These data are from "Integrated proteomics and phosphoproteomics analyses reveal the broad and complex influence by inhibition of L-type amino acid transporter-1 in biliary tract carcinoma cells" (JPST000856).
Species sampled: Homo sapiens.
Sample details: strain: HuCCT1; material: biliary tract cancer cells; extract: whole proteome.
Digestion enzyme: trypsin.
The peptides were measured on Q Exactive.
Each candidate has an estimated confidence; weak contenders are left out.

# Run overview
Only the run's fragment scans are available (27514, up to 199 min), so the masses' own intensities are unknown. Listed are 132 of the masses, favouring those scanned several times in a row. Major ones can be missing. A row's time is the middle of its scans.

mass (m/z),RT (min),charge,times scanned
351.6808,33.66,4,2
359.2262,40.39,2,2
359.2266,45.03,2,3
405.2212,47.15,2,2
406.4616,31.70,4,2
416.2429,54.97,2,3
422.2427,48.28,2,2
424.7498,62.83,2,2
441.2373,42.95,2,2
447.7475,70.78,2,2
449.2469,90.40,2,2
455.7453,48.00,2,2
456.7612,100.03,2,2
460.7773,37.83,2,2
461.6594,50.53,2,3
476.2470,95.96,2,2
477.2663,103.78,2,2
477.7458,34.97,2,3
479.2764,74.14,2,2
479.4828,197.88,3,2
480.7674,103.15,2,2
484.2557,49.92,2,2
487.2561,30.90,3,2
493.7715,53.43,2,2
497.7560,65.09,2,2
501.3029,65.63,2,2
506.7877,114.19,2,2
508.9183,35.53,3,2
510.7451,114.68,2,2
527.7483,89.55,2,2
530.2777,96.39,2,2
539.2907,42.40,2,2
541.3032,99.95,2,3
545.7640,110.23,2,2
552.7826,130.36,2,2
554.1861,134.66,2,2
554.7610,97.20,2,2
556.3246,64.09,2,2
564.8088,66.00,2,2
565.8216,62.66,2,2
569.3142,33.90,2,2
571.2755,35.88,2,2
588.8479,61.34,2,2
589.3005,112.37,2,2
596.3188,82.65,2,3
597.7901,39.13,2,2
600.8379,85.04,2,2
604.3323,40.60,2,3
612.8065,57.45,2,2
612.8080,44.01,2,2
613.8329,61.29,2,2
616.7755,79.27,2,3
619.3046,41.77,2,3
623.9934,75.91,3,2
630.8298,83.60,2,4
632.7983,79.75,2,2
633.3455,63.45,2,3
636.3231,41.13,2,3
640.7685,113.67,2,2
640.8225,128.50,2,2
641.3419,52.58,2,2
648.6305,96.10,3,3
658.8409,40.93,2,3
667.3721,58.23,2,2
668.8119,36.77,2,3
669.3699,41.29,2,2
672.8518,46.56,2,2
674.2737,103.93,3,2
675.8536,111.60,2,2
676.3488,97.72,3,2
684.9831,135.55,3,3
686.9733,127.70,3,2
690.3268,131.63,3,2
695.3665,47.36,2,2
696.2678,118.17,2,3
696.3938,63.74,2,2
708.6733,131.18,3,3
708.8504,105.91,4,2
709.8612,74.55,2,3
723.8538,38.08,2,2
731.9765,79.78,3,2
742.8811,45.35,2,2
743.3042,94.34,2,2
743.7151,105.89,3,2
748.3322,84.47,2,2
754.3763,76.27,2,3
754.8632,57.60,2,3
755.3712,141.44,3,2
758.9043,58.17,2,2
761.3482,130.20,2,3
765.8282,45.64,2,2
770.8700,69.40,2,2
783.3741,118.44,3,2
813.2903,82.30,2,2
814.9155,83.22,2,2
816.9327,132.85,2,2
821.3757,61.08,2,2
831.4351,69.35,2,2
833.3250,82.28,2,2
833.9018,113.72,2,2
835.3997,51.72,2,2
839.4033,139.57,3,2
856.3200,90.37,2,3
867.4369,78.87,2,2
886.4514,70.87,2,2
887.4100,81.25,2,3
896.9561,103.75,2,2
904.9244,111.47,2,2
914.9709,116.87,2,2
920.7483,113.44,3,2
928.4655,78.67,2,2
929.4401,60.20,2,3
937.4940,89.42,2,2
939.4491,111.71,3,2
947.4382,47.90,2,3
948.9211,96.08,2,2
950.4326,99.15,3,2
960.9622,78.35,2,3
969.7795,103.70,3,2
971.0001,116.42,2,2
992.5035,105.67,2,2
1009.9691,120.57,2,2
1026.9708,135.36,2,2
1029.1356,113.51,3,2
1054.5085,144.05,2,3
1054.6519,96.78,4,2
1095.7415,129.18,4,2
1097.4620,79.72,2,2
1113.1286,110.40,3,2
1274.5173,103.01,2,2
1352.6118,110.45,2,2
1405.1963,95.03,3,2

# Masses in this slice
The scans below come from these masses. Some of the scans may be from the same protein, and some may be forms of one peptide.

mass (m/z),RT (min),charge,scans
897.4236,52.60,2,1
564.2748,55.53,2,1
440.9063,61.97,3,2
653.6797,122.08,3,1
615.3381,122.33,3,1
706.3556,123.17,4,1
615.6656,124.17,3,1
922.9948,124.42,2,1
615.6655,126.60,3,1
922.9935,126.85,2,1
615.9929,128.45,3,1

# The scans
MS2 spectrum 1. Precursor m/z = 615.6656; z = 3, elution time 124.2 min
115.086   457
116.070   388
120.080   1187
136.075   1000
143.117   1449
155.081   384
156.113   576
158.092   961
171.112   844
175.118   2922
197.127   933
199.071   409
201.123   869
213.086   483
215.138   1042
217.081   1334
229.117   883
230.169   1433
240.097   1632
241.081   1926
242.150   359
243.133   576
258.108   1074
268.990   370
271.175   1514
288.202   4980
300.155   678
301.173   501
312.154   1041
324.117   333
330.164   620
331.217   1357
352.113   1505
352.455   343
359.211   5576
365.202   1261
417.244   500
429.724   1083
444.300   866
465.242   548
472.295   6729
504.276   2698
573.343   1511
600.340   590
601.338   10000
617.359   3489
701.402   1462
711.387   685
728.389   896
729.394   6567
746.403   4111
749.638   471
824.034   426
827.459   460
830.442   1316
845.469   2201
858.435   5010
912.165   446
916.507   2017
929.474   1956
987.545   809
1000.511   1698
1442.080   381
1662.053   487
Ions assigned:
* 175.118 = y1
* 288.202 = y2
* 417.244 = y3
* 504.276 = y4
* 617.359 = y5
* 746.403 = y6
* 845.469 = y7
* 916.507 = y8
* 987.545 = y9
* 359.211 = b1
* 472.295 = b2
* 601.338 = b3
* 729.394 = b4
* 858.435 = b5
* 929.474 = b6
* 1000.511 = b7
* 158.092 = y1-NH3
* 271.175 = y2-NH3
* 728.389 = y6-H2O
* 827.459 = y7-H2O
* 711.387 = b4-H2O
* 331.217 = a1
* 444.300 = a2
* 573.343 = a3
* 701.402 = a4
* 830.442 = a5
* 143.117 = int(AV-CO)
* 171.112 = int(AV)
* 199.071 = int(SQ[Deamidated]-H2O)
* 201.123 = int(LS)
* 215.138 = int(IE-CO)
* 217.081 = int(SQ[Deamidated])
* 229.117 = int(VE)
* 240.097 = int(EQ-H2O)
* 242.150 = int(AAV)
* 243.133 = int(IE)
* 258.108 = int(EQ)
* 300.155 = int(AVE)
* 312.154 = int(ELS-H2O)
* 330.164 = int(ELS)
* 230.169 = tag ion
Interpretation: [TMT6plex]-EIEQEAAVELSQ[Deamidated]LR
Match confidence: confident, 99%
Alternative assignments: none in contention
Protein: Cytochrome b-c1 complex subunit Rieske, mitochondrial (UQCRFS1, P47985)

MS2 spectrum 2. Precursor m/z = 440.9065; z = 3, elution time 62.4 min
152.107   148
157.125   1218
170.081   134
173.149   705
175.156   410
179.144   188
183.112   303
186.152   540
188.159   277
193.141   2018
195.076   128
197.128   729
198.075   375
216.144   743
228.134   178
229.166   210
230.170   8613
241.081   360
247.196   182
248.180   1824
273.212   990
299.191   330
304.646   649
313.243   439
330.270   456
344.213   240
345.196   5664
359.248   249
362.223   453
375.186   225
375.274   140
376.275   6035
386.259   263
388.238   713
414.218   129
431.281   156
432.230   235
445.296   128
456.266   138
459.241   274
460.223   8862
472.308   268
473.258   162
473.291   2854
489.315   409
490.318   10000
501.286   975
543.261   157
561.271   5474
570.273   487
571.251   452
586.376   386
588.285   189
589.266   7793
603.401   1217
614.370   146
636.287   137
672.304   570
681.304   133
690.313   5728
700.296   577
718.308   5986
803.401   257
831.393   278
Ions assigned:
* 376.275 = y1
* 490.318 = y2
* 603.401 = y3
* 345.196 = b1
* 460.223 = b2
* 589.266 = b3
* 718.308 = b4
* 831.393 = b5
* 359.248 = y1-NH3
* 472.308 = y2-H2O
* 473.291 = y2-NH3
* 586.376 = y3-NH3
* 571.251 = b3-H2O
* 700.296 = b4-H2O
* 432.230 = a2
* 561.271 = a3
* 690.313 = a4
* 803.401 = a5
* 228.134 = int(LN)
* 230.170 = tag ion
Interpretation: [TMT6plex]-N[Deamidated]DEELNK[TMT6plex]
Match confidence: confident, 99%
Alternative assignments: none in contention
Protein: Histone H2AX (H2AX, P16104) (or a close relative)

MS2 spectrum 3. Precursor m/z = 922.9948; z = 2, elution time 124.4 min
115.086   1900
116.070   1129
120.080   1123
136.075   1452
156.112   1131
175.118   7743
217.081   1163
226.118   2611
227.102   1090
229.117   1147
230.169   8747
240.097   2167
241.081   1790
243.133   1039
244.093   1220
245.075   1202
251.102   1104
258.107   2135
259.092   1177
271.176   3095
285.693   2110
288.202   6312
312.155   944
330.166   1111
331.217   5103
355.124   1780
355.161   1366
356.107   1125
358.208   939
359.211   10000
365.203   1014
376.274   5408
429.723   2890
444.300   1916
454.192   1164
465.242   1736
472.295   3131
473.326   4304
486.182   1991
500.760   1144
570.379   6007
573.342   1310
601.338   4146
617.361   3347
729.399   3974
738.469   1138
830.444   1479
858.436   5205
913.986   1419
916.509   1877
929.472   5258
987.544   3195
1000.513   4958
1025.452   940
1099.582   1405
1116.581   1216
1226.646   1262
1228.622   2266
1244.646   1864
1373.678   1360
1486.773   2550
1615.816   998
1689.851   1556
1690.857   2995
The same neutral mass as scan 1, in a different charge state and at about the same time. Recurring here: scan 1's b5, b6, b7, y1, y2, y5, y8 and y9.
Ions assigned:
* 175.118 = y1
* 288.202 = y2
* 617.361 = y5
* 916.509 = y8
* 987.544 = y9
* 1116.581 = y10
* 1244.646 = y11
* 1373.678 = y12
* 1486.773 = y13
* 359.211 = b1
* 472.295 = b2
* 601.338 = b3
* 729.399 = b4
* 858.436 = b5
* 929.472 = b6
* 1000.513 = b7
* 1099.582 = b8
* 1228.622 = b9
* 271.176 = y2-NH3
* 1226.646 = y11-H2O
* 331.217 = a1
* 444.300 = a2
* 573.342 = a3
* 830.444 = a5
* 913.986 = precursor-H2O++
* 217.081 = int(SQ[Deamidated])
* 229.117 = int(VE)
* 240.097 = int(EQ-H2O)
* 243.133 = int(IE)
* 258.107 = int(EQ)
* 312.155 = int(ELS-H2O)
* 330.166 = int(ELS)
* 230.169 = tag ion
Interpretation: [TMT6plex]-EIEQEAAVELSQ[Deamidated]LR
Match confidence: confident, 98%
Alternative assignments: none in contention
Protein: Cytochrome b-c1 complex subunit Rieske, mitochondrial (UQCRFS1, P47985)

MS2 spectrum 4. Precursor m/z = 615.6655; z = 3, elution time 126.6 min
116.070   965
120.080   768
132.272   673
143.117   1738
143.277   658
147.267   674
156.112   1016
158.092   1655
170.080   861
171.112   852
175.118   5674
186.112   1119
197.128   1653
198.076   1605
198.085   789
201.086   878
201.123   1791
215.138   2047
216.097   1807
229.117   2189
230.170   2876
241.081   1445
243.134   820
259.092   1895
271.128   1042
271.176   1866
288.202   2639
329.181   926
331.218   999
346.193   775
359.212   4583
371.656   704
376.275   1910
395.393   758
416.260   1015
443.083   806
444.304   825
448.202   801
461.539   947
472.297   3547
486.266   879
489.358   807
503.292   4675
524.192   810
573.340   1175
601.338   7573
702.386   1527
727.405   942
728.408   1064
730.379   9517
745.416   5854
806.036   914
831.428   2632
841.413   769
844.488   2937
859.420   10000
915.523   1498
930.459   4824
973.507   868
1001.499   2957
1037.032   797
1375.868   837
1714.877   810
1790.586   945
Same precursor as scan 1, but 2 min later. A modification may sit on another residue here, which would move the fragments between the two sites. The peaks in common include scan 1's b1, b2, b3, y1 and y2.
Ions assigned:
* 175.118 = y1
* 288.202 = y2
* 416.260 = y3
* 503.292 = y4
* 745.416 = y6
* 844.488 = y7
* 915.523 = y8
* 359.212 = b1
* 472.297 = b2
* 601.338 = b3
* 730.379 = b4
* 859.420 = b5
* 930.459 = b6
* 1001.499 = b7
* 158.092 = y1-NH3
* 271.176 = y2-NH3
* 486.266 = y4-NH3
* 727.405 = y6-H2O
* 841.413 = b5-H2O
* 331.218 = a1
* 444.304 = a2
* 573.340 = a3
* 702.386 = a4
* 831.428 = a5
* 973.507 = a7
* 143.117 = int(AV-CO)
* 171.112 = int(AV)
* 198.085 = int(SQ-H2O)
* 201.086 = int(EA)
* 201.123 = int(LS)
* 215.138 = int(IE-CO)
* 216.097 = int(SQ)
* 229.117 = int(VE)
* 241.081 = int(EQ[Deamidated]-H2O)
* 243.134 = int(IE)
* 259.092 = int(EQ[Deamidated])
* 329.181 = int(LSQ)
* 230.170 = tag ion
Interpretation: [TMT6plex]-EIEQ[Deamidated]EAAVELSQLR
Match confidence: confident, 99%
Alternative assignments: none in contention
Protein: Cytochrome b-c1 complex subunit Rieske, mitochondrial (UQCRFS1, P47985)

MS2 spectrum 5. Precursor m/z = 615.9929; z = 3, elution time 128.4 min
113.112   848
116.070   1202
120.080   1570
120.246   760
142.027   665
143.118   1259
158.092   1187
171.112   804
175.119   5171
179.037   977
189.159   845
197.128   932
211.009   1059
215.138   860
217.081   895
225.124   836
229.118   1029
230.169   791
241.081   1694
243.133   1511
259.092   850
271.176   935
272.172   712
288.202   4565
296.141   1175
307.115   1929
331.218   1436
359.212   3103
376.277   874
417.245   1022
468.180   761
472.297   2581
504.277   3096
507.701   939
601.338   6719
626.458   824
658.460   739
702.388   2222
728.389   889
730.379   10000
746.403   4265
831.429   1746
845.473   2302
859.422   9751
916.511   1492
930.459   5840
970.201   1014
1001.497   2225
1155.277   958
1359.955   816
Compared with scan 3, this peptide measures about 0.98 Da heavier. Recurring here: that scan's b1, b2, b3, y1, y2 and y8. Shifted by that mass: that scan's b4 to 730.379, b5 to 859.422, b6 to 930.459, b7 to 1001.497.
Ions assigned:
* 175.119 = y1
* 288.202 = y2
* 417.245 = y3
* 504.277 = y4
* 746.403 = y6
* 845.473 = y7
* 916.511 = y8
* 359.212 = b1
* 472.297 = b2
* 601.338 = b3
* 730.379 = b4
* 859.422 = b5
* 930.459 = b6
* 1001.497 = b7
* 158.092 = y1-NH3
* 271.176 = y2-NH3
* 728.389 = y6-H2O
* 331.218 = a1
* 702.388 = a4
* 831.429 = a5
* 143.118 = int(AV-CO)
* 171.112 = int(AV)
* 215.138 = int(IE-CO)
* 217.081 = int(SQ[Deamidated])
* 225.124 = int(IE-H2O)
* 229.118 = int(VE)
* 241.081 = int(EQ[Deamidated]-H2O)
* 243.133 = int(IE)
* 259.092 = int(EQ[Deamidated])
* 230.169 = tag ion
Interpretation: [TMT6plex]-EIEQ[Deamidated]EAAVELSQ[Deamidated]LR
Match confidence: confident, 99%
Alternative assignments: none in contention
Protein: Cytochrome b-c1 complex subunit Rieske, mitochondrial (UQCRFS1, P47985)

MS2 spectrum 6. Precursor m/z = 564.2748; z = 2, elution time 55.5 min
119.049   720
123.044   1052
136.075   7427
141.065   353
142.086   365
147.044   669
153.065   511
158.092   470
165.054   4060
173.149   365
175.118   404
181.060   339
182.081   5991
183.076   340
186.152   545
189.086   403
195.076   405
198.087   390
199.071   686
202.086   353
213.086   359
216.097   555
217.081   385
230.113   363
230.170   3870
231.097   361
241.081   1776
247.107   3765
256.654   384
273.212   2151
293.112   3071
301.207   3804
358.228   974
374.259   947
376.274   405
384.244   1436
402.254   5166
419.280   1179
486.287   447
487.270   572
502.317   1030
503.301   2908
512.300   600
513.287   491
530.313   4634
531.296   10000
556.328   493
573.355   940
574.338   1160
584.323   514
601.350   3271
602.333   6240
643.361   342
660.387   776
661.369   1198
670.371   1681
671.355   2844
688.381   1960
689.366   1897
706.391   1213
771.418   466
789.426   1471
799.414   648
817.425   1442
Ions assigned:
* 182.081 = y1
* 301.207 = b1
* 402.254 = b2
* 530.313 = b3
* 601.350 = b4
* 688.381 = b5
* 817.425 = b6
* 293.112 = y2-H2O
* 384.244 = b2-H2O
* 512.300 = b3-H2O
* 513.287 = b3-NH3
* 584.323 = b4-NH3
* 670.371 = b5-H2O
* 671.355 = b5-NH3
* 799.414 = b6-H2O
* 273.212 = a1
* 374.259 = a2
* 502.317 = a3
* 573.355 = a4
* 660.387 = a5
* 789.426 = a6
* 189.086 = int(SQ[Deamidated]-CO)
* 199.071 = int(SQ[Deamidated]-H2O)
* 217.081 = int(SQ[Deamidated])
* 230.113 = int(TQ)
* 136.075 = Imm-Y
* 230.170 = tag ion
Interpretation: [TMT6plex]-ATQASQ[Deamidated]EY
Match confidence: fairly confident, 85%
Alternative assignments: [TMT6plex]-ATQ[Deamidated]ASQEY (doubtful, 15%)
Same sequence; the site is what is uncertain.
Protein: Histone H2AX (H2AX, P16104)

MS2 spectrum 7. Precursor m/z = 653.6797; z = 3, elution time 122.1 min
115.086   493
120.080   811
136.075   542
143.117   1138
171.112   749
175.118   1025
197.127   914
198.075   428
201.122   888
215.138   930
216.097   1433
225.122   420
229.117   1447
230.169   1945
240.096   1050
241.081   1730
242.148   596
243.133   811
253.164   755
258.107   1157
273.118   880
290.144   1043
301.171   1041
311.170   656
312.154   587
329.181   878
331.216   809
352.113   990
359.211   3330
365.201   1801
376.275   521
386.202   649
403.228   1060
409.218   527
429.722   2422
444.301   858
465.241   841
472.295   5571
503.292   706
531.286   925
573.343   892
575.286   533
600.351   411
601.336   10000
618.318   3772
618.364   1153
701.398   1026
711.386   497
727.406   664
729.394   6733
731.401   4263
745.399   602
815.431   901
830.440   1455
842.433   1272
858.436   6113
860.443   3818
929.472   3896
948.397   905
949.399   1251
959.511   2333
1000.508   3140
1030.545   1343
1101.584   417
Against scan 5, this peptide measures about 113.06 Da heavier. Recurring here: that scan's b1, b2 and b3.
Ions assigned:
* 290.144 = y2
* 403.228 = y3
* 531.286 = y4
* 618.318 = y5
* 731.401 = y6
* 860.443 = y7
* 959.511 = y8
* 1030.545 = y9
* 1101.584 = y10
* 359.211 = b1
* 472.295 = b2
* 601.336 = b3
* 729.394 = b4
* 858.436 = b5
* 929.472 = b6
* 1000.508 = b7
* 273.118 = y2-NH3
* 386.202 = y3-NH3
* 842.433 = y7-H2O
* 711.386 = b4-H2O
* 331.216 = a1
* 444.301 = a2
* 573.343 = a3
* 701.398 = a4
* 830.440 = a5
* 143.117 = int(AV-CO)
* 171.112 = int(AV)
* 201.122 = int(LS)
* 215.138 = int(IE-CO)
* 216.097 = int(SQ)
* 225.122 = int(IE-H2O)
* 229.117 = int(VE)
* 240.096 = int(EQ-H2O)
* 242.148 = int(QL)
* 243.133 = int(IE)
* 258.107 = int(EQ)
* 311.170 = int(LSQ-H2O)
* 329.181 = int(LSQ)
* 230.169 = tag ion
Interpretation: [TMT6plex]-EIEQEAAVELSQLRD
Match confidence: confident, 99%
Alternative assignments: none in contention
Protein: Cytochrome b-c1 complex subunit Rieske, mitochondrial (UQCRFS1, P47985)

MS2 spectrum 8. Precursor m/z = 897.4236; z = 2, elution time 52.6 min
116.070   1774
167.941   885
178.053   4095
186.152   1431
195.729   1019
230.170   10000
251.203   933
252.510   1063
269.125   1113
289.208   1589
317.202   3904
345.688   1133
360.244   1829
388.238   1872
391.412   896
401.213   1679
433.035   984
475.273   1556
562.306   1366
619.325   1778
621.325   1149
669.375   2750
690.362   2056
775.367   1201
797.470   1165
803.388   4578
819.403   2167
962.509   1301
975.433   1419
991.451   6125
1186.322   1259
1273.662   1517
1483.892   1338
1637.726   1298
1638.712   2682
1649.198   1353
Ions assigned:
* 116.070 = y1
* 401.213 = y3
* 803.388 = y7
* 975.433 = y9
* 317.202 = b1
* 388.238 = b2
* 475.273 = b3
* 562.306 = b4
* 619.325 = b5
* 690.362 = b6
* 819.403 = b7
* 991.451 = b9
* 775.367 = b14++
* 289.208 = a1
* 360.244 = a2
* 230.170 = tag ion
Interpretation: [TMT6plex]-SASSGAEGDVSSEREP
Match confidence: confident, 99%
Alternative assignments: none in contention
Protein: D-aminoacyl-tRNA deacylase 1 (DTD1, Q8TEA8)

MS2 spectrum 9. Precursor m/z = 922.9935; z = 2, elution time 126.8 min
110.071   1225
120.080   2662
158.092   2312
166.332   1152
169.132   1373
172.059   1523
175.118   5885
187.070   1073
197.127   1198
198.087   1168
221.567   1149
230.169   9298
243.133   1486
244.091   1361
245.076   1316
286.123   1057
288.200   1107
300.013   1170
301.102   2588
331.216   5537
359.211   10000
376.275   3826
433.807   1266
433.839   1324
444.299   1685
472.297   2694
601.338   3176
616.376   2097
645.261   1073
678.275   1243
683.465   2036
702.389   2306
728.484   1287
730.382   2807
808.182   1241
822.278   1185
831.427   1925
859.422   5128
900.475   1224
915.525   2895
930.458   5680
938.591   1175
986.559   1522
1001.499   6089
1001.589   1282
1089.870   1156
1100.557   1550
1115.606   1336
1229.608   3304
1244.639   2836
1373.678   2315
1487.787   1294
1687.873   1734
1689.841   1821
Same neutral mass as scan 4, in a different charge state and at about the same time. The peaks in common include that scan's b3, b4, b5, b6, b7, y1, y2 and y8.
Ions assigned:
* 175.118 = y1
* 288.200 = y2
* 616.376 = y5
* 915.525 = y8
* 986.559 = y9
* 1115.606 = y10
* 1244.639 = y11
* 1373.678 = y12
* 359.211 = b1
* 472.297 = b2
* 601.338 = b3
* 730.382 = b4
* 859.422 = b5
* 930.458 = b6
* 1001.499 = b7
* 1100.557 = b8
* 1229.608 = b9
* 158.092 = y1-NH3
* 331.216 = a1
* 444.299 = a2
* 702.389 = a4
* 831.427 = a5
* 243.133 = int(IE)
* 230.169 = tag ion
Interpretation: [TMT6plex]-EIEQ[Deamidated]EAAVELSQLR
Match confidence: confident, 99%
Alternative assignments: none in contention
Protein: Cytochrome b-c1 complex subunit Rieske, mitochondrial (UQCRFS1, P47985)

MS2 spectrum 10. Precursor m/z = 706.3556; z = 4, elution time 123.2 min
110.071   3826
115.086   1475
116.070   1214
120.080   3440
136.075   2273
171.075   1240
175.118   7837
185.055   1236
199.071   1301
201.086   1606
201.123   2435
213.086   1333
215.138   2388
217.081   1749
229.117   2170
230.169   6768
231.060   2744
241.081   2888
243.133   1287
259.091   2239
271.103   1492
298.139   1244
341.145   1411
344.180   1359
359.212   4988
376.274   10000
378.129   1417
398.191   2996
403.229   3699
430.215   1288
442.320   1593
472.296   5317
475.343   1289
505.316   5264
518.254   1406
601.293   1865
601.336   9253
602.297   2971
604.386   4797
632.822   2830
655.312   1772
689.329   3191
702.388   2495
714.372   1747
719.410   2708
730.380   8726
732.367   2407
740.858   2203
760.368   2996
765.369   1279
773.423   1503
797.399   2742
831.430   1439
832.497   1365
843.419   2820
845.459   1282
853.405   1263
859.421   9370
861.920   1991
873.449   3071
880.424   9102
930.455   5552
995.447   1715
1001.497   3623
Compared with scan 5, the neutral mass is about 976.44 Da heavier. Recurring here: scan 5's b1, b2, b3, b4, b5, b6, b7 and y1.
Ions assigned:
* 175.118 = y1
* 403.229 = y3
* 518.254 = y4
* 655.312 = y5
* 880.424 = y7
* 995.447 = y8
* 632.822 = y10++
* 740.858 = y12++
* 797.399 = y13++
* 861.920 = y14++
* 359.212 = b1
* 472.296 = b2
* 601.336 = b3
* 730.380 = b4
* 859.421 = b5
* 930.455 = b6
* 1001.497 = b7
* 765.369 = y6-H2O
* 853.405 = y14-NH3++
* 702.388 = a4
* 831.430 = a5
* 199.071 = int(SQ[Deamidated]-H2O)
* 201.086 = int(EA)
* 201.123 = int(LS)
* 213.086 = int(DP)
* 215.138 = int(IE-CO)
* 217.081 = int(SQ[Deamidated])
* 229.117 = int(VE)
* 241.081 = int(EQ[Deamidated]-H2O)
* 243.133 = int(IE)
* 259.091 = int(EQ[Deamidated])
* 341.145 = int(DPQ)
* 110.071 = Imm-H
* 230.169 = tag ion
Interpretation: [TMT6plex]-EIEQ[Deamidated]EAAVELSQ[Deamidated]LRDPQHDLDR
Match confidence: confident, 98%
Alternative assignments: none in contention
Protein: Cytochrome b-c1 complex subunit Rieske, mitochondrial (UQCRFS1, P47985)

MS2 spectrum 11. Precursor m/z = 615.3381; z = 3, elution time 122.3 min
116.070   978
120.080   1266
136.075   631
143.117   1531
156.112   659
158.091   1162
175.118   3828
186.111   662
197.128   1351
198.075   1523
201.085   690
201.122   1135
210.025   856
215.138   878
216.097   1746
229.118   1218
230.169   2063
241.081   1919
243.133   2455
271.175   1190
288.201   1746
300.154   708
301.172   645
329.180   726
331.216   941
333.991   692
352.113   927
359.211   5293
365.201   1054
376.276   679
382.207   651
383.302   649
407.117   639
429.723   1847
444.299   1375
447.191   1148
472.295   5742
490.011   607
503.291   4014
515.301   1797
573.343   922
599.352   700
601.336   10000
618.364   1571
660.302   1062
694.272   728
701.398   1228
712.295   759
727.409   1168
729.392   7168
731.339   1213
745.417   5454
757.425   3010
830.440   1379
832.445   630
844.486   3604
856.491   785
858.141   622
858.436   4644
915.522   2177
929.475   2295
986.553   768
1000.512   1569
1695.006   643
Compared with scan 9, the neutral mass is about 0.98 Da lighter. Recurring here: scan 9's b1, b2, b3, y1, y2, y8 and y9. Moved by the same mass: scan 9's b4 to 729.392, b5 to 858.436, b6 to 929.475, b7 to 1000.512.
Ions assigned:
* 175.118 = y1
* 288.201 = y2
* 503.291 = y4
* 745.417 = y6
* 844.486 = y7
* 915.522 = y8
* 986.553 = y9
* 359.211 = b1
* 472.295 = b2
* 601.336 = b3
* 729.392 = b4
* 858.436 = b5
* 929.475 = b6
* 1000.512 = b7
* 158.091 = y1-NH3
* 271.175 = y2-NH3
* 599.352 = y5-NH3
* 727.409 = y6-H2O
* 331.216 = a1
* 444.299 = a2
* 573.343 = a3
* 701.398 = a4
* 830.440 = a5
* 201.085 = int(EA)
* 201.122 = int(LS)
* 215.138 = int(IE-CO)
* 216.097 = int(SQ)
* 229.118 = int(VE)
* 243.133 = int(IE)
* 300.154 = int(AVE)
* 329.180 = int(LSQ)
* 230.169 = tag ion
Interpretation: [TMT6plex]-EIEQEAAVELSQLR
Match confidence: confident, 99%
Alternative assignments: none in contention
Protein: Cytochrome b-c1 complex subunit Rieske, mitochondrial (UQCRFS1, P47985)

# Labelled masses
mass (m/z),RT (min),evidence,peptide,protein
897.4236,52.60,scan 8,[TMT6plex]-SASSGAEGDVSSEREP,DTD1
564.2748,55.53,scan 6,[TMT6plex]-ATQASQ[Deamidated]EY (site uncertain),H2AX
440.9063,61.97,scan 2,[TMT6plex]-N[Deamidated]DEELNK[TMT6plex],H2AX (or a close relative)
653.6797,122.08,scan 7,[TMT6plex]-EIEQEAAVELSQLRD,UQCRFS1
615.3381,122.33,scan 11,[TMT6plex]-EIEQEAAVELSQLR,UQCRFS1
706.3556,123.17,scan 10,[TMT6plex]-EIEQ[Deamidated]EAAVELSQ[Deamidated]LRDPQHDLDR,UQCRFS1
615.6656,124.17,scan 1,[TMT6plex]-EIEQEAAVELSQ[Deamidated]LR,UQCRFS1
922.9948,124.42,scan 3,[TMT6plex]-EIEQEAAVELSQ[Deamidated]LR,UQCRFS1
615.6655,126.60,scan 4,[TMT6plex]-EIEQ[Deamidated]EAAVELSQLR,UQCRFS1
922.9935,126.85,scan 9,[TMT6plex]-EIEQ[Deamidated]EAAVELSQLR,UQCRFS1
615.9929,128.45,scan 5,[TMT6plex]-EIEQ[Deamidated]EAAVELSQ[Deamidated]LR,UQCRFS1

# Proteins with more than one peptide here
- Scans 1, 3, 4, 5, 7, 9, 10 and 11: 3 peptides of Cytochrome b-c1 complex subunit Rieske, mitochondrial (UQCRFS1, P47985). These scans cover residues 183-204 of its 274 residues.
- Scans 2 and 6: 2 peptides of Histone H2AX (H2AX, P16104). These scans cover residues 90-96 and 136-143 of its 143 residues. 1 of the peptides could also come from a close relative.